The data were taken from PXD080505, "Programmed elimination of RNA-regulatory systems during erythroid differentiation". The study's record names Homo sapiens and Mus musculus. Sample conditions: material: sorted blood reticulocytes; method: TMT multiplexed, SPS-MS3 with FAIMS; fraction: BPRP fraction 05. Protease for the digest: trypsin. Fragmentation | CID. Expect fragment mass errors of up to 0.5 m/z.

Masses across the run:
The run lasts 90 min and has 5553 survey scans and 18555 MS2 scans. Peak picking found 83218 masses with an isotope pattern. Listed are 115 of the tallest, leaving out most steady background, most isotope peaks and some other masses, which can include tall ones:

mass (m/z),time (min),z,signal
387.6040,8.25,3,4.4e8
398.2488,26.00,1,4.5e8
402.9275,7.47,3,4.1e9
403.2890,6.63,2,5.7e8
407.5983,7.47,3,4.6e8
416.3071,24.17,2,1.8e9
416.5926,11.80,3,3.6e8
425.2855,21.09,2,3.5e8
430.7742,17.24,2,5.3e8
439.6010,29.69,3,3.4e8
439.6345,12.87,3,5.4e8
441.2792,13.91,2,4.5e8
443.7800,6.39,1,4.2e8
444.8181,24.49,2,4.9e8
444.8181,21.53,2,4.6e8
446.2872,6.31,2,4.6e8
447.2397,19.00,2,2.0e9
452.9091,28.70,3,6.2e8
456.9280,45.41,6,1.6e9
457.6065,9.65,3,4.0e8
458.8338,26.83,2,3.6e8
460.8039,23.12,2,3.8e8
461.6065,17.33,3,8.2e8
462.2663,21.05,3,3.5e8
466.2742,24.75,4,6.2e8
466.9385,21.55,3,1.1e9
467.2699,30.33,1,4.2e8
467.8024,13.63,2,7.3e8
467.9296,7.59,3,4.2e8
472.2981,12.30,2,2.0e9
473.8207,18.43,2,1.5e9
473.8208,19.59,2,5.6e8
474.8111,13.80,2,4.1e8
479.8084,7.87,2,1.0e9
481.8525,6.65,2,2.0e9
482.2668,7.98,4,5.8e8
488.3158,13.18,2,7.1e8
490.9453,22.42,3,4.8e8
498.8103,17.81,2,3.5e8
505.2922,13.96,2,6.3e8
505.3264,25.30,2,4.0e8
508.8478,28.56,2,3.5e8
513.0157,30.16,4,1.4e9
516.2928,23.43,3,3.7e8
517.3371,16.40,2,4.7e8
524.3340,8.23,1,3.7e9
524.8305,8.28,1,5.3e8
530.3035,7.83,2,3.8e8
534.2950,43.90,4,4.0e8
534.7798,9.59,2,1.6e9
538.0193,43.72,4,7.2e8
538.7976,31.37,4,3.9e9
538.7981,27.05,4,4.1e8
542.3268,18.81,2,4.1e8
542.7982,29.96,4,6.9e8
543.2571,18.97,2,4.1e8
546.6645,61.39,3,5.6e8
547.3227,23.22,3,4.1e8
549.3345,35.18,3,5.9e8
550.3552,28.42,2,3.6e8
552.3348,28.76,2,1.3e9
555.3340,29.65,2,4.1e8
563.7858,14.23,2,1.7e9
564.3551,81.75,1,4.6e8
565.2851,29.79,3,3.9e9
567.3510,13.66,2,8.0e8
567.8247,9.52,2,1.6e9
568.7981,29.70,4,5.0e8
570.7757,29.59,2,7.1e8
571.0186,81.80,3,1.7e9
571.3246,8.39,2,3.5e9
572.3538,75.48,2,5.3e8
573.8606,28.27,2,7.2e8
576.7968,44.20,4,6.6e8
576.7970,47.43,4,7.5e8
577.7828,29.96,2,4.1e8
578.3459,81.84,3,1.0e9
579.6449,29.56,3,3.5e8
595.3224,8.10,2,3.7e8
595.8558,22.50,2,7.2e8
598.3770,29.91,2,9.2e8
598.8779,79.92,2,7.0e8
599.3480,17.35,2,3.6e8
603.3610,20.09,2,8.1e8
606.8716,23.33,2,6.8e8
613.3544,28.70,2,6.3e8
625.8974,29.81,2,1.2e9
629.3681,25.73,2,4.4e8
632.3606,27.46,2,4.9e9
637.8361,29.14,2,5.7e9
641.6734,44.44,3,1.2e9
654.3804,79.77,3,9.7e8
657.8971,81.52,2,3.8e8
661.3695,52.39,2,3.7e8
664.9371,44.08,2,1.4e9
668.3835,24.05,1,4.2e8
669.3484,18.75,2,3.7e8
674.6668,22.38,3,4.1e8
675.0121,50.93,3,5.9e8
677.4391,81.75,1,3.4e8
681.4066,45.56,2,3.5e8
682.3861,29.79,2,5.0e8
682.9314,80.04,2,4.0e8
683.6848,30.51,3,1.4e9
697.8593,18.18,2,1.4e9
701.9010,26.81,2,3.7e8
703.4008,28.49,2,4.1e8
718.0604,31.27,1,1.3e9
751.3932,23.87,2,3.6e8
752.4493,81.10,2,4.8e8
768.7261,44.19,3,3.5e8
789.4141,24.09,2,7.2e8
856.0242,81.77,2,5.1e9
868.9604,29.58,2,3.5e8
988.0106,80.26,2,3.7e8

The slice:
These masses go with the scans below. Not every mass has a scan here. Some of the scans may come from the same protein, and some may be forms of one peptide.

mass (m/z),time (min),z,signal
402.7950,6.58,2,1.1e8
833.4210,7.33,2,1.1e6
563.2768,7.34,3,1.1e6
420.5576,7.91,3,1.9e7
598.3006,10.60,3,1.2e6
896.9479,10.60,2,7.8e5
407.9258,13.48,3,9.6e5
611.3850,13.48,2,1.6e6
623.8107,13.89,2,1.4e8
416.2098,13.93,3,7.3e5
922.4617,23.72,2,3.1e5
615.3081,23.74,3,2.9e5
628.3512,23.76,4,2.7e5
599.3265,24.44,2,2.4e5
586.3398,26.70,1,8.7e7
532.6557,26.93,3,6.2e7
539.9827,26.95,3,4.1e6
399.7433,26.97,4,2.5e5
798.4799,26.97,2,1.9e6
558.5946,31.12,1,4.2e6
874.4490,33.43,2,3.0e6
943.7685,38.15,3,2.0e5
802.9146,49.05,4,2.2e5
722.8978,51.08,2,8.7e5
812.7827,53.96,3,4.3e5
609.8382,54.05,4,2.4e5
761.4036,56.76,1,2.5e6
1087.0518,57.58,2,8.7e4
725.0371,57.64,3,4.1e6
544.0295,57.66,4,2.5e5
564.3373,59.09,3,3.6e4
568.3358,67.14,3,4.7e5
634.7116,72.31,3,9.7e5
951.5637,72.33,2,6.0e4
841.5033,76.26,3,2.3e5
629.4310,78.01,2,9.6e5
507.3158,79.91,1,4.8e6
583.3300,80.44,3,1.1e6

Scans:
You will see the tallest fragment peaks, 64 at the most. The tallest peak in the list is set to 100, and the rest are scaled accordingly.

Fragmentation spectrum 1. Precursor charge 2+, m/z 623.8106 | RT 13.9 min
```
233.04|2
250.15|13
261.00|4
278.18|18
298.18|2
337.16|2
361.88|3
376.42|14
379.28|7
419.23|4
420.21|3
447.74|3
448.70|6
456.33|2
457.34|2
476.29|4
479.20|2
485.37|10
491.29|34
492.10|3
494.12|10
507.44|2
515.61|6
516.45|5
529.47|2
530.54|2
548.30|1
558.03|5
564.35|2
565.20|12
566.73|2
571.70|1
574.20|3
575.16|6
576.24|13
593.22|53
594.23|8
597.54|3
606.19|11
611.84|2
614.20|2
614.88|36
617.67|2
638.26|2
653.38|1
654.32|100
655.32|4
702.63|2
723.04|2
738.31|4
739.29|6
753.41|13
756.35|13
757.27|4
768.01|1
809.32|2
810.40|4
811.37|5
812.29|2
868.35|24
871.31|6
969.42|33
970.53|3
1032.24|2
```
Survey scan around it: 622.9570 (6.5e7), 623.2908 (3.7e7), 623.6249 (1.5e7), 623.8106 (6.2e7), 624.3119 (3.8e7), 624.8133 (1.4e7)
Possible identities:
* NYTDVYDK(tmt)	0.99
From: Guanine deaminase (Gda, Q9R111)
Explained peaks: 376.42 -> y1 +K(tmt); 491.29 -> y2 +D; 654.32 -> y3 +Y; 753.41 -> y4 +V; 868.35 -> y5 +D; 969.42 -> y6 +T; 485.37 -> y6++; 566.73 -> y7++ +Y; 278.18 -> b2 +NY; 379.28 -> b3 +T; 494.12 -> b4 +D; 593.22 -> b5 +V; 756.35 -> b6 +Y; 871.31 -> b7 +D; 261.00 -> b2-NH3; 575.16 -> b5-H2O; 576.24 -> b5-NH3; 738.31 -> b6-H2O; 739.29 -> b6-NH3; 250.15 -> a2; 565.20 -> a5; 614.88 -> prec-H2O++; 492.10 -> y2 isotope; 594.23 -> b5 isotope; 655.32 -> y3 isotope; 757.27 -> b6 isotope; 970.53 -> y6 isotope

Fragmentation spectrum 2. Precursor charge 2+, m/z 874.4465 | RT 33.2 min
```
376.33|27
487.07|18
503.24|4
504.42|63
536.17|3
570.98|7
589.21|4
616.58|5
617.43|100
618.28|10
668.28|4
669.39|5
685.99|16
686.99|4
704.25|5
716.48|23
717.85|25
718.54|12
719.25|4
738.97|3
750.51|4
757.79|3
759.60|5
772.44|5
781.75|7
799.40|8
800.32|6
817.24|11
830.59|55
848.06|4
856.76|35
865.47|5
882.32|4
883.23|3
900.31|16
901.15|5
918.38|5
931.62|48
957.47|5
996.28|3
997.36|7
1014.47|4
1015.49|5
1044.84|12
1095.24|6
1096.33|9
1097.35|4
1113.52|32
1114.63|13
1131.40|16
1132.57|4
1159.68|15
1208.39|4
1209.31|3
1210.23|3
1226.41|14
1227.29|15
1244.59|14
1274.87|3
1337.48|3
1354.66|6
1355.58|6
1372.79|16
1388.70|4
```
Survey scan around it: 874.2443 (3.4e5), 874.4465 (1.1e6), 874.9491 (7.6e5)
Possible identities:
* ETENDDLTNVIQK(tmt)	0.99
From: Importin-7 (Ipo7, Q9EPL8)
Explained peaks: 376.33 -> y1 +K(tmt); 504.42 -> y2 +Q; 617.43 -> y3 +I; 716.48 -> y4 +V; 830.59 -> y5 +N; 931.62 -> y6 +T; 1044.84 -> y7 +L; 1159.68 -> y8 +D; 1274.87 -> y9 +D; 1388.70 -> y10 +N; 759.60 -> y11++ +E; 589.21 -> b5; 704.25 -> b6 +D; 817.24 -> b7 +L; 918.38 -> b8 +T; 1131.40 -> b10 +NV; 1244.59 -> b11 +I; 1372.79 -> b12 +Q; 685.99 -> y10-H2O++; 799.40 -> b7-H2O; 900.31 -> b8-H2O; 1014.47 -> b9-H2O; 1015.49 -> b9-NH3; 1113.52 -> b10-H2O; 1354.66 -> b12-H2O; 865.47 -> prec-H2O++; 618.28 -> y3 isotope; 901.15 -> b8-H2O isotope; 1114.63 -> b10-H2O isotope; 1132.57 -> b10 isotope

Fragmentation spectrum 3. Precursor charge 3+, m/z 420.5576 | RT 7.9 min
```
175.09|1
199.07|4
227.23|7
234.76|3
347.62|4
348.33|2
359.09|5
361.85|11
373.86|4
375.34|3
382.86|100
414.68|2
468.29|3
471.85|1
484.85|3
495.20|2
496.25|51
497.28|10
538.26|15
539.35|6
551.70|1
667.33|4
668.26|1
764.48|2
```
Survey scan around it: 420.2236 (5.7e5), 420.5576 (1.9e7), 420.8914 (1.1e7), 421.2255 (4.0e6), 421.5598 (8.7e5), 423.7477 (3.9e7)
Possible identities:
* (tmt)-EHPEYTVR	0.99
From: Tyrosine-protein phosphatase non-receptor type 7 (Ptpn7, Q8BUM3)
Explained peaks: 175.09 -> y1 +R; 375.34 -> y3 +TV; 538.26 -> y4 +Y; 667.33 -> y5 +E; 382.86 -> y6++ +P; 359.09 -> b1 +(tmt)-E; 496.25 -> b2 +H; 361.85 -> b4++ +PE; 373.86 -> y6-H2O++; 484.85 -> b6-H2O++; 468.29 -> a2; 414.68 -> prec-H2O+++; 497.28 -> b2 isotope; 539.35 -> y4 isotope; 668.26 -> y5 isotope

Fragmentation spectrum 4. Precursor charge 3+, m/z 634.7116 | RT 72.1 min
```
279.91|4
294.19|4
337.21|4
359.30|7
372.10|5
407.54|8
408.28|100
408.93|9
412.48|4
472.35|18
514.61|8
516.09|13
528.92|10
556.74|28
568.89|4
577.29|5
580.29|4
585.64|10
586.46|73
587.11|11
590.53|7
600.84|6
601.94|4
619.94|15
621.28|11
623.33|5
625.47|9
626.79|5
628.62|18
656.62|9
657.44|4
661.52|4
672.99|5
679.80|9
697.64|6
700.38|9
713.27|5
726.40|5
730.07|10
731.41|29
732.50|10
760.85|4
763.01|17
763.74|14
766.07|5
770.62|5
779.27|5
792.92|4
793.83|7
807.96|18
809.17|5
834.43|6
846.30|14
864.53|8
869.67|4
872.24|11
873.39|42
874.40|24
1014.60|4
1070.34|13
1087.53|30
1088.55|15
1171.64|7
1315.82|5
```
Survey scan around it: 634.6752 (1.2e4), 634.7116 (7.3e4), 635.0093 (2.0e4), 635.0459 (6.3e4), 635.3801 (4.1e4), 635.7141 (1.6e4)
Possible identities:
* (tmt)-K(tmt)LDQLDWTVGLR	0.99
From: Gem (Nuclear organelle) associated protein 4 (Gemin4, Q6P6L6)
Explained peaks: 731.41 -> y6; 846.30 -> y7 +D; 1087.53 -> y9 +QL; 587.11 -> b1 +(tmt)-K(tmt); 294.19 -> b1++; 700.38 -> b2 +L; 408.28 -> b3++ +D; 472.35 -> b4++ +Q; 528.92 -> b5++ +L; 1171.64 -> b6 +D; 586.46 -> b6++; 679.80 -> b7++ +W; 730.07 -> b8++ +T; 779.27 -> b9++ +V; 807.96 -> b10++ +G; 864.53 -> b11++ +L; 577.29 -> b6-H2O++; 628.62 -> prec-H2O+++; 732.50 -> y6 isotope; 1088.55 -> y9 isotope

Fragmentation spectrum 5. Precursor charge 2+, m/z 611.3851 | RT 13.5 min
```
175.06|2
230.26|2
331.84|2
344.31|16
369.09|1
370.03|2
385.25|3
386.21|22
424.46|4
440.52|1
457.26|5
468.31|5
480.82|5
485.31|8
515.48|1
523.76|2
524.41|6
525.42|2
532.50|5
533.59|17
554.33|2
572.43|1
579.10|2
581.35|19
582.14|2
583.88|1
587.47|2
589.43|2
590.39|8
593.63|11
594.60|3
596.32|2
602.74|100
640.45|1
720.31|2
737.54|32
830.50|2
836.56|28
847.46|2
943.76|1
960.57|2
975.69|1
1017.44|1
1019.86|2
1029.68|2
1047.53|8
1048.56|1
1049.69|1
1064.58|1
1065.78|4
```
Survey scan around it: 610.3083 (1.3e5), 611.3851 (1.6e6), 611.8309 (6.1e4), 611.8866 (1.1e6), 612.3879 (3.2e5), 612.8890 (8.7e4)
Possible identities:
* (tmt)-RVPPPALSR	0.98
From: Eukaryotic translation initiation factor 3 subunit A (Eif3a, P23116)
Explained peaks: 737.54 -> y7; 836.56 -> y8 +V; 386.21 -> b1 +(tmt)-R; 485.31 -> b2 +V; 424.46 -> b6++; 960.57 -> b7 +L; 480.82 -> b7++; 1047.53 -> b8 +S; 524.41 -> b8++; 468.31 -> b2-NH3; 1029.68 -> b8-H2O; 457.26 -> a2; 554.33 -> a3; 602.74 -> prec-H2O++; 1048.56 -> b8 isotope

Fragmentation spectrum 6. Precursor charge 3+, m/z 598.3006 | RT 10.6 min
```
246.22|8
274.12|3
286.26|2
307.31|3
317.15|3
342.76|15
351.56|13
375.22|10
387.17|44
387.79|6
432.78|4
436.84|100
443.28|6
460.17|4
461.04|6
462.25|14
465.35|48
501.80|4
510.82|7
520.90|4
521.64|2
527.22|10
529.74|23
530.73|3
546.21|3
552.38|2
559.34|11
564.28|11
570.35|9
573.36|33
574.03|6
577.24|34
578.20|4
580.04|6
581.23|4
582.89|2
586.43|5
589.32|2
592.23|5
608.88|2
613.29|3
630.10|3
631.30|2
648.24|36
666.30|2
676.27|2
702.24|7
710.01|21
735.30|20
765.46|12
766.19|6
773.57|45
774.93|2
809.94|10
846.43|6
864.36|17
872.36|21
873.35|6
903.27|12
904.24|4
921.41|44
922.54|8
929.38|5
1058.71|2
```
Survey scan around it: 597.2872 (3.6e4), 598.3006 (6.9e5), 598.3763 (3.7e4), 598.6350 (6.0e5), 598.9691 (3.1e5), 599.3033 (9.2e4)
Possible identities:
* (tmt)-AAATSAAVGESADSEAR	0.99
From: Pantothenate kinase 2, mitochondrial (Pank2, Q7M753)
Explained peaks: 246.22 -> y2 +AR; 375.22 -> y3 +E; 462.25 -> y4 +S; 577.24 -> y5 +D; 648.24 -> y6 +A; 735.30 -> y7 +S; 864.36 -> y8 +E; 432.78 -> y8++; 921.41 -> y9 +G; 510.82 -> y10++ +V; 546.21 -> y11++ +A; 443.28 -> b3 +(tmt)-AAA; 773.57 -> b7; 436.84 -> b8++ +V; 465.35 -> b9++ +G; 1058.71 -> b10 +E; 529.74 -> b10++; 573.36 -> b11++ +S; 608.88 -> b12++ +A; 666.30 -> b13++ +D; 710.01 -> b14++ +S; 809.94 -> b16++ +EA; 559.34 -> y5-H2O; 564.28 -> b11-H2O++; 765.46 -> b15-H2O++; 578.20 -> y5 isotope; 922.54 -> y9 isotope

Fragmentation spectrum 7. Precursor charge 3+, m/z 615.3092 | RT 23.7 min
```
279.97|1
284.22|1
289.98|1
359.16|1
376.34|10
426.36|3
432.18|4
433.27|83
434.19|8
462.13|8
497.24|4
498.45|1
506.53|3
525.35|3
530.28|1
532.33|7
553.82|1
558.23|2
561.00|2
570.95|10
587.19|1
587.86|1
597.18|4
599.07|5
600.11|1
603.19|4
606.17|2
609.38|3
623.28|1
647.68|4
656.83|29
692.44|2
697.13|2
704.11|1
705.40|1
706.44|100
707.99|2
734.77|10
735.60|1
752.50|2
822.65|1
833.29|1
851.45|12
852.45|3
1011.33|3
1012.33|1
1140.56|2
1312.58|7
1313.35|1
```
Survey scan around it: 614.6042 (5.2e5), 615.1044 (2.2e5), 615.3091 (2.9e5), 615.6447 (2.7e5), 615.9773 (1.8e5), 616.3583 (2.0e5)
Possible identities:
* (tmt)-TYEEVC(cam)EGDVGK(tmt)	0.99
From: E3 ubiquitin-protein ligase HERC2 (Herc2, Q4U2R1)
Explained peaks: 376.34 -> y1 +K(tmt); 433.27 -> y2 +G; 532.33 -> y3 +V; 752.50 -> b4; 851.45 -> b5 +V; 506.53 -> b6++ +C(cam); 1140.56 -> b7 +E; 570.95 -> b7++; 1312.58 -> b9 +GD; 656.83 -> b9++; 706.44 -> b10++ +V; 734.77 -> b11++ +G; 609.38 -> prec-H2O+++; 434.19 -> y2 isotope; 852.45 -> b5 isotope

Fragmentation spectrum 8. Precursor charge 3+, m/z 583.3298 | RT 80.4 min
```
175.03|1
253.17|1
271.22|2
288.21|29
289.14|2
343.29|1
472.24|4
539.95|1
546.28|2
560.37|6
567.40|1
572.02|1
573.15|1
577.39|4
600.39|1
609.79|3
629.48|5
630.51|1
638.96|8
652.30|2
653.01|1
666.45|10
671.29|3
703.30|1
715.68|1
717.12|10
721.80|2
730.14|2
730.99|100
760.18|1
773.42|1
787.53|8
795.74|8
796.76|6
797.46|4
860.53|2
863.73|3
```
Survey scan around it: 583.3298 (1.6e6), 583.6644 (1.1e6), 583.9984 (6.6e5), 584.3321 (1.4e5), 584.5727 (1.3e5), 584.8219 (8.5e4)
Possible identities:
* (tmt)-LEQALSPEVLELR, carrying a sodium ion in place of a proton (+21.982 Da) at an undetermined site	0.90
From: BolA-like protein 1 (Bola1, Q9D8S9)
Explained peaks: 288.21 -> y2 +LR; 629.48 -> y5 +VLE; 638.96 -> y11++; 472.24 -> b2 +(tmt)-LE; 671.29 -> b4 +QA; 560.37 -> b8++; 609.79 -> b9++ +V; 666.45 -> b10++ +L; 730.99 -> b11++ +E; 787.53 -> b12++ +L; 721.80 -> b11-H2O++; 577.39 -> prec-H2O+++; 630.51 -> y5 isotope

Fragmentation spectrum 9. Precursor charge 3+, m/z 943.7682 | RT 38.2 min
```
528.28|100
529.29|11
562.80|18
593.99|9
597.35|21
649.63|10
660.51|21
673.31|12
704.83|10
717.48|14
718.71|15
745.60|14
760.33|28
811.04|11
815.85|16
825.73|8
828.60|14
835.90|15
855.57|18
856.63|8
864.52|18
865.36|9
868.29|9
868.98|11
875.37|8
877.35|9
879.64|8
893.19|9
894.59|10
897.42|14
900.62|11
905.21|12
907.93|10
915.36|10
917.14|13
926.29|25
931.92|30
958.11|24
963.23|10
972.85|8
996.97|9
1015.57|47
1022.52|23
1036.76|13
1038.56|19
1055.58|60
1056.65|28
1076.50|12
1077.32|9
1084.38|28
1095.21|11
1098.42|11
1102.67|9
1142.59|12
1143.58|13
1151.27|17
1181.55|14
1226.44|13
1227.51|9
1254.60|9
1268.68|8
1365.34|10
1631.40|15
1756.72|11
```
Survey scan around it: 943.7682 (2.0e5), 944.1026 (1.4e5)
Possible identities:
* (tmt)-LQS(ph)TEFSPSGSEAGSPGLQNGEGQR	0.55
* (tmt)-LQST(ph)EFSPSGSEAGSPGLQNGEGQR	0.30
* something unlisted	0.15
These differ only in where the modification sits.
From: Dematin (Dmtn, Q9WV69)
Explained peaks, assuming the first: 660.51 -> y6; 1055.58 -> y10; 1142.59 -> y11 +S; 864.52 -> y18++; 907.93 -> y19++ +S; 868.29 -> b5; 1015.57 -> b6 +F; 1102.67 -> b7 +S; 1038.56 -> y10-NH3; 1268.68 -> b9-H2O; 1036.76 -> b19-H3PO4++; 528.28 -> y10++ or y5-H2O; 815.85 -> y17++ or b13++; 1181.55 -> b8-H2O or y12-H2O; 1056.65 -> y10 isotope

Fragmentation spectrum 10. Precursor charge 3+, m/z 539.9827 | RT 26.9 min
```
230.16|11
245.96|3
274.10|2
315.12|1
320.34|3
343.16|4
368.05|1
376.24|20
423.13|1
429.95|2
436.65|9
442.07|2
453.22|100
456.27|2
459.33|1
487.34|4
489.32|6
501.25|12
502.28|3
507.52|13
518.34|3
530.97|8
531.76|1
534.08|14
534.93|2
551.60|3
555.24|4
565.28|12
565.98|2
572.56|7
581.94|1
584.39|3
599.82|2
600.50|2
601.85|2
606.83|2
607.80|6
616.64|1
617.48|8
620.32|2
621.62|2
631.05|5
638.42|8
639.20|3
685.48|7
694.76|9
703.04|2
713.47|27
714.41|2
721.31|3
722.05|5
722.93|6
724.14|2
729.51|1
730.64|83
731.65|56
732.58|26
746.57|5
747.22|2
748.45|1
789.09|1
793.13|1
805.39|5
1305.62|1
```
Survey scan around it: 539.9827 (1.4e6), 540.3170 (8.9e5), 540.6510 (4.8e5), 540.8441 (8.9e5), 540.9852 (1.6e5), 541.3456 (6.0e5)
Possible identities:
* (tmt)-ILQEHEQIK(tmt) with a sodium ion in place of a proton (+21.982 Da) (unlocalised)	0.90
From: Eukaryotic translation initiation factor 3 subunit A (Eif3a, P23116)
Explained peaks: 376.24 -> y1 +K(tmt); 489.32 -> y2 +I; 617.48 -> y3 +Q; 746.57 -> y4 +E; 638.42 -> y8++; 343.16 -> b1 +(tmt)-I; 456.27 -> b2 +L; 584.39 -> b3 +Q; 436.65 -> b5++ +E(na)H; 501.25 -> b6++ +E; 565.28 -> b7++ +Q; 534.08 -> prec-H2O+++

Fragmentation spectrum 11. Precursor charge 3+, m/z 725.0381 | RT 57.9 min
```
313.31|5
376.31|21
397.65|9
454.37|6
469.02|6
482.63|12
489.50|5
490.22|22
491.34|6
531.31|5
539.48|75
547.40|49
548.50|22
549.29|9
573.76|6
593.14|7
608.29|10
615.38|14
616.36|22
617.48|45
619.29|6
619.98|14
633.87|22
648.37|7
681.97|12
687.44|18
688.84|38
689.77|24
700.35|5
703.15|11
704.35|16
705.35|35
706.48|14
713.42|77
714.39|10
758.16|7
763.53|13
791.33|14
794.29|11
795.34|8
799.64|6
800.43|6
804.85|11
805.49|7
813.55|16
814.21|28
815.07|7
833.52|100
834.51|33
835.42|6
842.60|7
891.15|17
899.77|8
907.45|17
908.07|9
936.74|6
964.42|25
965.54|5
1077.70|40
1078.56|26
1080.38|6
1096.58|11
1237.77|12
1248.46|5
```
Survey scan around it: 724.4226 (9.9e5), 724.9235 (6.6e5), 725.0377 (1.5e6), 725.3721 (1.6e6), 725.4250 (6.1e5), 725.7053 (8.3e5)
Possible identities:
* (tmt)-YGAAMALGIC(cam)C(cam)AGTGNK(tmt)	0.99
From: 26S proteasome non-ATPase regulatory subunit 1 (Psmd1, Q3TXS7)
Explained peaks: 376.31 -> y1 +K(tmt); 490.22 -> y2 +N; 547.40 -> y3 +G; 648.37 -> y4 +T; 705.35 -> y5 +G; 1096.58 -> y8 +C(cam)C(cam)A; 633.87 -> y10++ +GI; 791.33 -> y13++ +MAL; 891.15 -> y16++ +GAA; 794.29 -> b6; 907.45 -> b7 +L; 964.42 -> b8 +G; 482.63 -> b8++; 1077.70 -> b9 +I; 539.48 -> b9++; 1237.77 -> b10 +C(cam); 619.29 -> b10++; 763.53 -> b13++ +C(cam)AG; 814.21 -> b14++ +T; 842.60 -> b15++ +G; 687.44 -> y5-H2O; 804.85 -> b14-H2O++; 833.52 -> b15-H2O++; 491.34 -> y2 isotope; 548.50 -> y3 isotope; 706.48 -> y5 isotope; 965.54 -> b8 isotope; 1078.56 -> b9 isotope

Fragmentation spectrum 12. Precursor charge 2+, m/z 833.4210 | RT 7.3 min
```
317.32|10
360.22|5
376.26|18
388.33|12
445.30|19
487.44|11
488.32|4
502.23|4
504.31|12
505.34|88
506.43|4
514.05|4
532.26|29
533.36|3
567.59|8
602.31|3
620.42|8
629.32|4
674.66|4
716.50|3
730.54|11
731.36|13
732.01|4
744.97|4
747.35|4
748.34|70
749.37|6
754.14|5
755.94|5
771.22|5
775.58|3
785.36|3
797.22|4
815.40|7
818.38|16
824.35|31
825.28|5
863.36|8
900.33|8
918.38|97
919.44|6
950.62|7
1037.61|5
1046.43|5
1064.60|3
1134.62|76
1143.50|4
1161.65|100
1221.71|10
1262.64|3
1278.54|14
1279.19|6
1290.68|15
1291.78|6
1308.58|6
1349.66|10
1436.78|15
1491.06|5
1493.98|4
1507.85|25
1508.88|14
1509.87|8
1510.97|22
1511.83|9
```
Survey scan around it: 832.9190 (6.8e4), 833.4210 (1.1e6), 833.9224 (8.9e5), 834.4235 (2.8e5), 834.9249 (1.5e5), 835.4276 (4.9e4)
Possible identities:
* (tmt)-SAGSPSSDQDEK(tmt)	0.99
From: Protein PRRC2C (Prrc2c, Q3TLH4)
Explained peaks: 376.26 -> y1 +K(tmt); 505.34 -> y2 +E; 620.42 -> y3 +D; 748.34 -> y4 +Q; 863.36 -> y5 +D; 950.62 -> y6 +S; 1037.61 -> y7 +S; 1134.62 -> y8 +P; 1221.71 -> y9 +S; 1278.54 -> y10 +G; 1349.66 -> y11 +A; 317.32 -> b1 +(tmt)-S; 388.33 -> b2 +A; 445.30 -> b3 +G; 532.26 -> b4 +S; 629.32 -> b5 +P; 716.50 -> b6 +S; 918.38 -> b8 +SD; 1046.43 -> b9 +Q; 1161.65 -> b10 +D; 1290.68 -> b11 +E; 487.44 -> y2-H2O; 730.54 -> y4-H2O; 731.36 -> y4-NH3; 785.36 -> b7-H2O; 900.33 -> b8-H2O; 1143.50 -> b10-H2O; 360.22 -> a2; 504.31 -> a4; 1262.64 -> a11; 824.35 -> prec-H2O++; 506.43 -> y2 isotope; 533.36 -> b4 isotope; 749.37 -> y4 isotope; 919.44 -> b8 isotope; 1291.78 -> b11 isotope

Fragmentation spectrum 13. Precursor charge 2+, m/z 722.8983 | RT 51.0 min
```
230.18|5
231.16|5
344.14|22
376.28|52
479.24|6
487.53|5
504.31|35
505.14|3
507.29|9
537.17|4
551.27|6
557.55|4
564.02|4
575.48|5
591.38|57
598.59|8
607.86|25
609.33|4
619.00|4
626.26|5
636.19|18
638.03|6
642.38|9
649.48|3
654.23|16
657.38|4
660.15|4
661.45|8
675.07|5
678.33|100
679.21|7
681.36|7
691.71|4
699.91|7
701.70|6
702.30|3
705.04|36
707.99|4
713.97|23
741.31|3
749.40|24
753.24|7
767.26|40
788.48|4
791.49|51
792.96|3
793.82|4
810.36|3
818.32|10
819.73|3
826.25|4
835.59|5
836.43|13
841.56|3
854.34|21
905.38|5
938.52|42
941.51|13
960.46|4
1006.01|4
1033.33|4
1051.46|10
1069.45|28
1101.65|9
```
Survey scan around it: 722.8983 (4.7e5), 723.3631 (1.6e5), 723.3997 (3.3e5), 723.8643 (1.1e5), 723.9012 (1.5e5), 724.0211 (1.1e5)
Possible identities:
* TELYFLSSQK(tmt)	0.99
From: Ubiquitin carboxyl-terminal hydrolase 32 (Usp32, F8VPZ3)
Explained peaks: 376.28 -> y1 +K(tmt); 504.31 -> y2 +Q; 591.38 -> y3 +S; 678.33 -> y4 +S; 791.49 -> y5 +L; 938.52 -> y6 +F; 1101.65 -> y7 +Y; 551.27 -> y7++; 607.86 -> y8++ +L; 231.16 -> b2 +TE; 344.14 -> b3 +L; 507.29 -> b4 +Y; 654.23 -> b5 +F; 767.26 -> b6 +L; 854.34 -> b7 +S; 941.51 -> b8 +S; 1069.45 -> b9 +Q; 636.19 -> b5-H2O; 749.40 -> b6-H2O; 836.43 -> b7-H2O; 1051.46 -> b9-H2O; 479.24 -> a4; 626.26 -> a5; 713.97 -> prec-H2O++; 505.14 -> y2 isotope; 679.21 -> y4 isotope

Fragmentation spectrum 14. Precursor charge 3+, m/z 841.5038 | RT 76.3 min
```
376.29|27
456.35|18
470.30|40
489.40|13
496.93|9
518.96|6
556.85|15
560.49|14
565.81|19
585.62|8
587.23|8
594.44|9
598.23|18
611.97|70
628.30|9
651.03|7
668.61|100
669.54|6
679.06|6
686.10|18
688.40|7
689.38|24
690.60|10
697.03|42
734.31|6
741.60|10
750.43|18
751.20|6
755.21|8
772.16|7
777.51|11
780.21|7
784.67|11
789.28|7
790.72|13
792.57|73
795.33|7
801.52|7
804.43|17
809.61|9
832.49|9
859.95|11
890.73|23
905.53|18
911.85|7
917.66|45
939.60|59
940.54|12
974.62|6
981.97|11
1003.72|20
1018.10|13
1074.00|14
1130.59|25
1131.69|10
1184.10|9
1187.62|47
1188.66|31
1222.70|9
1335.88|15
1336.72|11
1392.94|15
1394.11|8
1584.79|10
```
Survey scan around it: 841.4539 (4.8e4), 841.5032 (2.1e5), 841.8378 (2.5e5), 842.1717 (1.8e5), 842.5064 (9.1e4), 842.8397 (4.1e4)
Possible identities:
* (tmt)-K(tmt)VGPVPWLGPQTDEAIK(tmt)	0.99
From: Ferrochelatase, mitochondrial (Fech, P22315)
Explained peaks: 376.29 -> y1 +K(tmt); 489.40 -> y2 +I; 560.49 -> y3 +A; 689.38 -> y4 +E; 804.43 -> y5 +D; 905.53 -> y6 +T; 1130.59 -> y8 +PQ; 565.81 -> y8++; 1187.62 -> y9 +G; 594.44 -> y9++; 651.03 -> y10++ +L; 792.57 -> y12++ +PW; 890.73 -> y14++ +PV; 939.60 -> b5; 470.30 -> b5++; 518.96 -> b6++ +P; 1222.70 -> b7 +W; 611.97 -> b7++; 1335.88 -> b8 +L; 668.61 -> b8++; 1392.94 -> b9 +G; 697.03 -> b9++; 809.61 -> b11++ +PQ; 859.95 -> b12++ +T; 917.66 -> b13++ +D; 981.97 -> b14++ +E; 1074.00 -> b16++ +AI; 556.85 -> y8-H2O++; 940.54 -> b5 isotope; 1131.69 -> y8 isotope; 1188.66 -> y9 isotope; 1336.72 -> b8 isotope; 1394.11 -> b9 isotope

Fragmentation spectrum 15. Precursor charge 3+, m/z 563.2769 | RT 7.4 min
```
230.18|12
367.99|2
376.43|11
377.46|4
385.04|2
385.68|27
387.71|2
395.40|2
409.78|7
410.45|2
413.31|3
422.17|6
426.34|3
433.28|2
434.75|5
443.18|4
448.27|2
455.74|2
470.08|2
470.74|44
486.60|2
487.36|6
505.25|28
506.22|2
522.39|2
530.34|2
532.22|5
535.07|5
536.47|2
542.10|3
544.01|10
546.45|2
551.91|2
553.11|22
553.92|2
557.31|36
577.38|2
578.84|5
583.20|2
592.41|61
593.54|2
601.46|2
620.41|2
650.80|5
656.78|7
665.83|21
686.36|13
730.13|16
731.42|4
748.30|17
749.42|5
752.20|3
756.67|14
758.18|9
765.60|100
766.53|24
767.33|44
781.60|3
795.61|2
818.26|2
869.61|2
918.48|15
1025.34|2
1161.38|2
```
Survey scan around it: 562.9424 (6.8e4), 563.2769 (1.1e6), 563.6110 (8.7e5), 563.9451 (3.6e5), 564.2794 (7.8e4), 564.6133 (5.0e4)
Against scan 12, the neutral mass is about 21.98 Da heavier. Shared peaks include scan 12's b4, y1, y2, y3 and y4.
Possible identities:
* (tmt)-SAGSPSSDQDEK(tmt) and a sodium ion in place of a proton (+21.982 Da), position not fixed by the fragments	0.90
From: Protein PRRC2C (Prrc2c, Q3TLH4)
Explained peaks: 376.43 -> y1 +K(tmt); 505.25 -> y2 +E; 620.41 -> y3 +D; 748.30 -> y4 +Q; 443.18 -> y5++ +D(na); 530.34 -> y7++ +SS; 578.84 -> y8++ +P; 650.80 -> y10++ +GS; 686.36 -> y11++ +A; 532.22 -> b4; 470.74 -> b8++; 592.41 -> b10++ +QD; 656.78 -> b11++ +E; 731.42 -> y4-NH3; 583.20 -> b10-H2O++; 557.31 -> prec-H2O+++; 377.46 -> y1 isotope; 506.22 -> y2 isotope; 749.42 -> y4 isotope

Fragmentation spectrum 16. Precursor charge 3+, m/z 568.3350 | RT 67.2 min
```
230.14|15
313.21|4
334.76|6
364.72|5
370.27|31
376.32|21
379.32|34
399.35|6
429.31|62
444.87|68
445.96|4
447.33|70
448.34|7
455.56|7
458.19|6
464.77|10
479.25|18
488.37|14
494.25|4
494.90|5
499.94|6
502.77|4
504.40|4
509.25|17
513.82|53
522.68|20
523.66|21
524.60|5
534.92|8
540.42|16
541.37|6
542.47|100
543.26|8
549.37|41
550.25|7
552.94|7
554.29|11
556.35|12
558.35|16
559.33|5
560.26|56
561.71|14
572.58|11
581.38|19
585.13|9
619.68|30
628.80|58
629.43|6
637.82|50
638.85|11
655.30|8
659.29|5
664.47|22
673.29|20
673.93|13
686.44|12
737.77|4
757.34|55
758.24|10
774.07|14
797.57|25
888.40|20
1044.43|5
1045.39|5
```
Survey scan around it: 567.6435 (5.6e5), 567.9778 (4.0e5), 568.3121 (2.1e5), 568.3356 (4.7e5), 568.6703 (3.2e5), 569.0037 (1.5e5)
Possible identities:
* (tmt)-NQLTAMSS(-h2o)VLAK(tmt)	0.60
* (tmt)-NQLTAMS(-h2o)SVLAK(tmt)	0.30
These differ only in where the modification sits.
From: Eukaryotic translation initiation factor 3 subunit A (Eif3a, P23116)
Explained peaks, assuming the first: 376.32 -> y1 +K(tmt); 447.33 -> y2 +A; 560.26 -> y3 +L; 659.29 -> y4 +V; 364.72 -> y5++ +S(-h2o); 509.25 -> y8++ +AMS; 585.13 -> b3 +(tmt)-NQL; 686.44 -> b4 +T; 757.34 -> b5 +A; 379.32 -> b5++; 888.40 -> b6 +M; 444.87 -> b6++; 488.37 -> b7++ +S; 1044.43 -> b8 +S(-h2o); 522.68 -> b8++; 572.58 -> b9++ +V; 628.80 -> b10++ +L; 664.47 -> b11++ +A; 429.31 -> y2-H2O; 399.35 -> y6-H2O++; 464.77 -> y7-H2O++; 479.25 -> b7-H2O++; 513.82 -> b8-H2O++; 655.30 -> b11-H2O++; 448.34 -> y2 isotope; 758.24 -> b5 isotope

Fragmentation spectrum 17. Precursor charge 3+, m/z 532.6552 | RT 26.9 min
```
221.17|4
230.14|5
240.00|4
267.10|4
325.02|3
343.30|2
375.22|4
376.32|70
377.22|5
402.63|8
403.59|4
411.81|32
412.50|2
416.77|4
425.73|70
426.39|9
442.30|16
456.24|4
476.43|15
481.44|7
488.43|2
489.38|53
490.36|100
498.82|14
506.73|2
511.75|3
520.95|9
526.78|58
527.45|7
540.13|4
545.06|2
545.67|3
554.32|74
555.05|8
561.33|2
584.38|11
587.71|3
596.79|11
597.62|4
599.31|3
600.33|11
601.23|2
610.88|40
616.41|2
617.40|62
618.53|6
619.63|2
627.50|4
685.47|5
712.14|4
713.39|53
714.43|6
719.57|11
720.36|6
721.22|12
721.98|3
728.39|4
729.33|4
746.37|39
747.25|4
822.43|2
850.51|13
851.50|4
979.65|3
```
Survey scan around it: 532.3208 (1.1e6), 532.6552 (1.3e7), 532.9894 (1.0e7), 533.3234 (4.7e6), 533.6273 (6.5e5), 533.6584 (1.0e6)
Against scan 10, the neutral mass is about 21.98 Da lighter. Recurring here: that scan's b1, b2, b3, y1, y2, y3 and y4. Shifted by that mass, divided by the ion's charge: that scan's b5++ to 425.73, b6++ to 490.36, b7++ to 554.32, y8++ to 627.50.
Possible identities:
* (tmt)-ILQEHEQIK(tmt)	0.99
From: Eukaryotic translation initiation factor 3 subunit A (Eif3a, P23116)
Explained peaks: 376.32 -> y1 +K(tmt); 489.38 -> y2 +I; 617.40 -> y3 +Q; 746.37 -> y4 +E; 442.30 -> y5++ +H; 506.73 -> y6++ +E; 627.50 -> y8++ +LQ; 343.30 -> b1 +(tmt)-I; 456.24 -> b2 +L; 584.38 -> b3 +Q; 713.39 -> b4 +E; 850.51 -> b5 +H; 425.73 -> b5++; 979.65 -> b6 +E; 490.36 -> b6++; 554.32 -> b7++ +Q; 610.88 -> b8++ +I; 600.33 -> y3-NH3; 728.39 -> y4-H2O; 526.78 -> prec-H2O+++; 377.22 -> y1 isotope; 601.23 -> y3-NH3 isotope; 618.53 -> y3 isotope; 714.43 -> b4 isotope; 747.25 -> y4 isotope; 851.50 -> b5 isotope

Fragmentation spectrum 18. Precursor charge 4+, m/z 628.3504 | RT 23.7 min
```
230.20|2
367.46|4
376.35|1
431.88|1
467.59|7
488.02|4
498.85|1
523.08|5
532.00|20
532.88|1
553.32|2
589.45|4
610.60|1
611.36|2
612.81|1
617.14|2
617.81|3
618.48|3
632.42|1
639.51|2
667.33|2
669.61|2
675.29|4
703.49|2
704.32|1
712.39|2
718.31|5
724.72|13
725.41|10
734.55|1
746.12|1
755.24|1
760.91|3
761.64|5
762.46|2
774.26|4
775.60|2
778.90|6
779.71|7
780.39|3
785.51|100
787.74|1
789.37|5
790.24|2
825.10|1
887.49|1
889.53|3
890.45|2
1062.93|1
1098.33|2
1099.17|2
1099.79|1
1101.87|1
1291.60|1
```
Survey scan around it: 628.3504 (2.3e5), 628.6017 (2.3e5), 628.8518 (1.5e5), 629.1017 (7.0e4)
Possible identities:
* (tmt)-EEEK(tmt)MEVDEAEK(tmt)K(tmt)	0.99
From: 26S proteasome non-ATPase regulatory subunit 1 (Psmd1, Q3TXS7)
Explained peaks: 367.46 -> y2++ +K(tmt)K(tmt); 467.59 -> y4++ +AE; 532.00 -> y5++ +E; 703.49 -> y8++ +EVD; 675.29 -> y11+++ +EK(tmt)M; 718.31 -> y12+++ +E; 617.14 -> b3 +(tmt)-EEE; 617.81 -> b6++ +K(tmt)ME; 724.72 -> b8++ +VD; 789.37 -> b9++ +E; 889.53 -> b11++ +AE; 780.39 -> b9-H2O++

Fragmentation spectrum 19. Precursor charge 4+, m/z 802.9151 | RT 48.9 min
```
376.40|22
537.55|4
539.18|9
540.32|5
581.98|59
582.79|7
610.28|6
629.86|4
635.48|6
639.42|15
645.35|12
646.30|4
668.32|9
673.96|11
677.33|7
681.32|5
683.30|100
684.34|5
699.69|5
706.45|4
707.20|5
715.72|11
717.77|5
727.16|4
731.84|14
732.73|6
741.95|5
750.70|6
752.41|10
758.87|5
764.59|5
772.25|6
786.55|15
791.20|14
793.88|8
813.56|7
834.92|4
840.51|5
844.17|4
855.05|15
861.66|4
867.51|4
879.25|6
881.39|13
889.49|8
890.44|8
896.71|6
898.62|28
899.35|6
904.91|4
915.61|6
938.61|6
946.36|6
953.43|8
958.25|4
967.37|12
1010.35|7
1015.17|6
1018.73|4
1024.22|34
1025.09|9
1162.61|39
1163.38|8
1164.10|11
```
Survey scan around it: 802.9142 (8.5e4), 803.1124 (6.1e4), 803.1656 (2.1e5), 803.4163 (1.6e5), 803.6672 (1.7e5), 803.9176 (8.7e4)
Possible identities:
* (tmt)-VSAGR(me)GSMSSGLEFVSHNPPSEAAAPPVAR	0.75
* something unlisted	0.25
From: Ataxin-2 (Atxn2, O70305), if the peptide is right
Explained peaks: 539.18 -> y5; 610.28 -> y6 +A; 681.32 -> y7 +A; 752.41 -> y8 +A; 881.39 -> y9 +E; 1162.61 -> y12 +PPS; 581.98 -> y12++; 938.61 -> y18++; 731.84 -> b13++; 855.05 -> b15++ +FV; 898.62 -> b16++ +S; 967.37 -> b17++ +H; 1024.22 -> b18++ +N; 683.30 -> b18+++; 840.51 -> b7-H2O

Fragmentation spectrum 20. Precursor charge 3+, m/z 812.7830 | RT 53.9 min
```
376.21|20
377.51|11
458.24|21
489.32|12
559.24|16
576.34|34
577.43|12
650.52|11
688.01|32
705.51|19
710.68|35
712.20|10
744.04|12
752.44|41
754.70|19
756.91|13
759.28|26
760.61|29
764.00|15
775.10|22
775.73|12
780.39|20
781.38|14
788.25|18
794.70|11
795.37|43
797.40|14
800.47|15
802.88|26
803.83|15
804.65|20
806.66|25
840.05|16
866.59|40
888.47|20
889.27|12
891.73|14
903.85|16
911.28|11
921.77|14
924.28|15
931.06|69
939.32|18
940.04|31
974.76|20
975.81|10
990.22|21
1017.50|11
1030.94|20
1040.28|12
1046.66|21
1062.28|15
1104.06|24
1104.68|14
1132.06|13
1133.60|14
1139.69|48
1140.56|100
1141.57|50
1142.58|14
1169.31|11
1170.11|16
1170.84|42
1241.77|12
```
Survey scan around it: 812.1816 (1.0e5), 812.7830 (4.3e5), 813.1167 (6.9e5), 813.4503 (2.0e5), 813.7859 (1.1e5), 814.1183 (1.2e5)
Possible identities:
* (tmt)-DITAEEEK(tmt)EEVESLK(tmt)	0.99
From: Pantothenate kinase 2, mitochondrial (Pank2, Q7M753)
Explained peaks: 376.21 -> y1 +K(tmt); 489.32 -> y2 +L; 576.34 -> y3 +S; 705.51 -> y4 +E; 710.68 -> y8++; 775.10 -> y9++ +E; 903.85 -> y11++ +EE; 990.22 -> y13++ +TA; 1046.66 -> y14++ +I; 458.24 -> b2 +(tmt)-DI; 559.24 -> b3 +T; 759.28 -> b5 +AE; 888.47 -> b6 +E; 1017.50 -> b7 +E; 688.01 -> b8++ +K(tmt); 752.44 -> b9++ +E; 866.59 -> b11++ +EV; 931.06 -> b12++ +E; 974.76 -> b13++ +S; 1030.94 -> b14++ +L; 577.43 -> y3 isotope; 889.27 -> b6 isotope

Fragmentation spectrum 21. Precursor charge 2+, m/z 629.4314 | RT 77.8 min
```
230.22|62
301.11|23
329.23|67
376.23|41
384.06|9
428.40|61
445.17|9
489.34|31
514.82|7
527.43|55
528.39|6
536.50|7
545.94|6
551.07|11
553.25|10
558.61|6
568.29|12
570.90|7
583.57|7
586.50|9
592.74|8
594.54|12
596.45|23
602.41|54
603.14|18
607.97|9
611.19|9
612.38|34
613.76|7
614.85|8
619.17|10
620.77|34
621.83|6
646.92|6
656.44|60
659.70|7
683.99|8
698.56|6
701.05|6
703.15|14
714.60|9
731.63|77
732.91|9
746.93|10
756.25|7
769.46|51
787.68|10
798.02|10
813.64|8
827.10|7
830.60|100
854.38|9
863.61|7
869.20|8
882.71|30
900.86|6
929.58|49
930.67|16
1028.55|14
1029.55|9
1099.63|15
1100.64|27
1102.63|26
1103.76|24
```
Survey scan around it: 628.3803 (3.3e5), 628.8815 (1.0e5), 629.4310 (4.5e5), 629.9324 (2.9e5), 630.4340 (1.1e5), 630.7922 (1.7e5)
Possible identities:
* (tmt)-VVVELLK(tmt)	0.90
* (tmt)-VVVEIIK(tmt)	0.10
These differ only by I and L, which have the same mass.
From: E3 ubiquitin-protein ligase HERC2 (Herc2, Q4U2R1) (or a close relative)
Explained peaks, assuming the first: 376.23 -> y1 +K(tmt); 489.34 -> y2 +L; 602.41 -> y3 +L; 731.63 -> y4 +E; 830.60 -> y5 +V; 929.58 -> y6 +V; 329.23 -> b1 +(tmt)-V; 428.40 -> b2 +V; 527.43 -> b3 +V; 656.44 -> b4 +E; 769.46 -> b5 +L; 882.71 -> b6 +L; 301.11 -> a1; 620.77 -> prec-H2O++; 528.39 -> b3 isotope; 930.67 -> y6 isotope

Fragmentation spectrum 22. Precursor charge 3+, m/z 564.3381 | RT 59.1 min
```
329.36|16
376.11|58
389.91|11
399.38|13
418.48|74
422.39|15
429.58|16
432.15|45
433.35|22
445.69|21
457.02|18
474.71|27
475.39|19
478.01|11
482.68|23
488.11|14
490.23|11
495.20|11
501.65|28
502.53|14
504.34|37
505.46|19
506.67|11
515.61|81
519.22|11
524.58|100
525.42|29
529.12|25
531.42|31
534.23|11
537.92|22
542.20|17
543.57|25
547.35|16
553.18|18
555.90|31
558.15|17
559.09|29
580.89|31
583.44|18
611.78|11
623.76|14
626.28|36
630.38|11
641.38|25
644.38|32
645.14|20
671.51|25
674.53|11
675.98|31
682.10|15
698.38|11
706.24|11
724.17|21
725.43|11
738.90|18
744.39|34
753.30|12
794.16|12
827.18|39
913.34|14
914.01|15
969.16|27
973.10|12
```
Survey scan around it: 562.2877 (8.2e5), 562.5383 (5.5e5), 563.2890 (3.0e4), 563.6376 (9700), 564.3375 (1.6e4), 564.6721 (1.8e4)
Possible identities:
* (tmt)-VAQIHGIVLVPC(cam)R	0.98
From: Ankyrin repeat domain-containing protein 27 (Ankrd27, Q3UMR0)
Explained peaks: 432.15 -> y3 +PC(cam)R; 531.42 -> y4 +V; 644.38 -> y5 +L; 682.10 -> y12++; 329.36 -> b1 +(tmt)-V; 641.38 -> b4 +AQI; 389.91 -> b5++ +H; 418.48 -> b6++ +G; 474.71 -> b7++ +I; 524.58 -> b8++ +V; 580.89 -> b9++ +L; 630.38 -> b10++ +V; 626.28 -> y5-H2O

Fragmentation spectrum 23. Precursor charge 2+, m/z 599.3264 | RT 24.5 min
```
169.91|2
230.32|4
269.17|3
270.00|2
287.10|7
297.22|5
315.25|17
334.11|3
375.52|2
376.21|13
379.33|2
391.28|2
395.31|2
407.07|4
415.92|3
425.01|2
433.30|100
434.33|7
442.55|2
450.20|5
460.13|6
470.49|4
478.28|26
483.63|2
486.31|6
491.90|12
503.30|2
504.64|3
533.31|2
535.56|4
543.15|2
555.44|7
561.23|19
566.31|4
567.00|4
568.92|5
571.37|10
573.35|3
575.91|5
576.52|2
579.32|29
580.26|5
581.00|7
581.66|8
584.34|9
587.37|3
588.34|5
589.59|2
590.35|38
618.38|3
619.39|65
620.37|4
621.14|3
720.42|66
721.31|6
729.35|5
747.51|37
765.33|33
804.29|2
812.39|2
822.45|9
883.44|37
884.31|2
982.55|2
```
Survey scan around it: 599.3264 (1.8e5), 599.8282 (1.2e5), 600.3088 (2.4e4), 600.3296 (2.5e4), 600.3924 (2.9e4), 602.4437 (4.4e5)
Possible identities:
* SGAVYTWGK(tmt)	0.99
From: E3 ubiquitin-protein ligase HERC2 (Herc2, Q4U2R1)
Explained peaks: 376.21 -> y1 +K(tmt); 433.30 -> y2 +G; 619.39 -> y3 +W; 720.42 -> y4 +T; 883.44 -> y5 +Y; 982.55 -> y6 +V; 491.90 -> y6++; 315.25 -> b4; 478.28 -> b5 +Y; 579.32 -> b6 +T; 765.33 -> b7 +W; 822.45 -> b8 +G; 297.22 -> b4-H2O; 460.13 -> b5-H2O; 561.23 -> b6-H2O; 804.29 -> b8-H2O; 450.20 -> a5; 590.35 -> prec-H2O++; 434.33 -> y2 isotope; 580.26 -> b6 isotope; 620.37 -> y3 isotope; 721.31 -> y4 isotope; 884.31 -> y5 isotope

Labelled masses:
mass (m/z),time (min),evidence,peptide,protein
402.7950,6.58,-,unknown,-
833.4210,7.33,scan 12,(tmt)-SAGSPSSDQDEK(tmt),Prrc2c
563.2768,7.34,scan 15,"(tmt)-SAGSPSSDQDEK(tmt), carrying a sodium ion in place of a proton (+21.982 Da) at an undetermined site",Prrc2c
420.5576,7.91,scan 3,(tmt)-EHPEYTVR,Ptpn7
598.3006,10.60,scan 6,(tmt)-AAATSAAVGESADSEAR,Pank2
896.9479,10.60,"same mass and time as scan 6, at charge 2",(tmt)-AAATSAAVGESADSEAR,Pank2
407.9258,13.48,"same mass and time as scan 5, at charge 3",(tmt)-RVPPPALSR,Eif3a
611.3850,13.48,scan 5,(tmt)-RVPPPALSR,Eif3a
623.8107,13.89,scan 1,NYTDVYDK(tmt),Gda
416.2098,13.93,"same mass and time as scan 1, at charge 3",NYTDVYDK(tmt),Gda
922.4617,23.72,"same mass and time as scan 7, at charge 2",(tmt)-TYEEVC(cam)EGDVGK(tmt),Herc2
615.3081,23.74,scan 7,(tmt)-TYEEVC(cam)EGDVGK(tmt),Herc2
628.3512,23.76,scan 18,(tmt)-EEEK(tmt)MEVDEAEK(tmt)K(tmt),Psmd1
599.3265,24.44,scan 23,SGAVYTWGK(tmt),Herc2
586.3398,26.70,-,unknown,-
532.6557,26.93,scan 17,(tmt)-ILQEHEQIK(tmt),Eif3a
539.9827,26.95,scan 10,"(tmt)-ILQEHEQIK(tmt), carrying a sodium ion in place of a proton (+21.982 Da) at an undetermined site",Eif3a
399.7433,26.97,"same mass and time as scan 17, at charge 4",(tmt)-ILQEHEQIK(tmt),Eif3a
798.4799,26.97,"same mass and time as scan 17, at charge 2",(tmt)-ILQEHEQIK(tmt),Eif3a
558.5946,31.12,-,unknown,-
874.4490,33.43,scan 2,ETENDDLTNVIQK(tmt),Ipo7
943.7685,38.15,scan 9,(tmt)-LQS(ph)TEFSPSGSEAGSPGLQNGEGQR (site uncertain),Dmtn
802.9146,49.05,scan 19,(tmt)-VSAGR(me)GSMSSGLEFVSHNPPSEAAAPPVAR (uncertain),"Atxn2, if the peptide is right"
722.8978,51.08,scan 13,TELYFLSSQK(tmt),Usp32
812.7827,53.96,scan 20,(tmt)-DITAEEEK(tmt)EEVESLK(tmt),Pank2
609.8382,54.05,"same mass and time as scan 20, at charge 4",(tmt)-DITAEEEK(tmt)EEVESLK(tmt),Pank2
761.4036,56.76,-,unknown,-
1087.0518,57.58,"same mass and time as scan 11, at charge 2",(tmt)-YGAAMALGIC(cam)C(cam)AGTGNK(tmt),Psmd1
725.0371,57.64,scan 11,(tmt)-YGAAMALGIC(cam)C(cam)AGTGNK(tmt),Psmd1
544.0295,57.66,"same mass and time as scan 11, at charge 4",(tmt)-YGAAMALGIC(cam)C(cam)AGTGNK(tmt),Psmd1
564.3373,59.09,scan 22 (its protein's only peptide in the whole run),(tmt)-VAQIHGIVLVPC(cam)R,Ankrd27 (rests on one peptide)
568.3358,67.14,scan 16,(tmt)-NQLTAMSS(-h2o)VLAK(tmt) (site uncertain),Eif3a
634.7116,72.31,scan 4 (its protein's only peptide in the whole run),(tmt)-K(tmt)LDQLDWTVGLR,Gemin4 (rests on one peptide)
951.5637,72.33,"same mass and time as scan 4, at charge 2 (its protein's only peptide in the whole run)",(tmt)-K(tmt)LDQLDWTVGLR,Gemin4 (rests on one peptide)
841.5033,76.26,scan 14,(tmt)-K(tmt)VGPVPWLGPQTDEAIK(tmt),Fech
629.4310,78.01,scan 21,(tmt)-VVVELLK(tmt),Herc2 (or a close relative)
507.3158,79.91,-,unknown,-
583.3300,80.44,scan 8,"(tmt)-LEQALSPEVLELR and a sodium ion in place of a proton (+21.982 Da), position not fixed by the fragments",Bola1

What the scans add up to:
- Scans 5, 10, 16 and 17: 3 peptides of Eukaryotic translation initiation factor 3 subunit A (Eif3a, P23116). These scans cover residues 521-532, 624-632 and 1293-1301 of its 1344 residues.
- Scans 6 and 20: 2 peptides of Pantothenate kinase 2, mitochondrial (Pank2, Q7M753). These scans cover residues 29-45 and 118-132 of its 456 residues.
- Scans 7, 21 and 23: 3 peptides of E3 ubiquitin-protein ligase HERC2 (Herc2, Q4U2R1). These scans cover residues 2583-2594, 3550-3556 and 4217-4225 of its 4836 residues. 1 of the peptides could also come from a close relative.
- Scans 11 and 18: 2 peptides of 26S proteasome non-ATPase regulatory subunit 1 (Psmd1, Q3TXS7). These scans cover residues 650-666 and 850-862 of its 953 residues.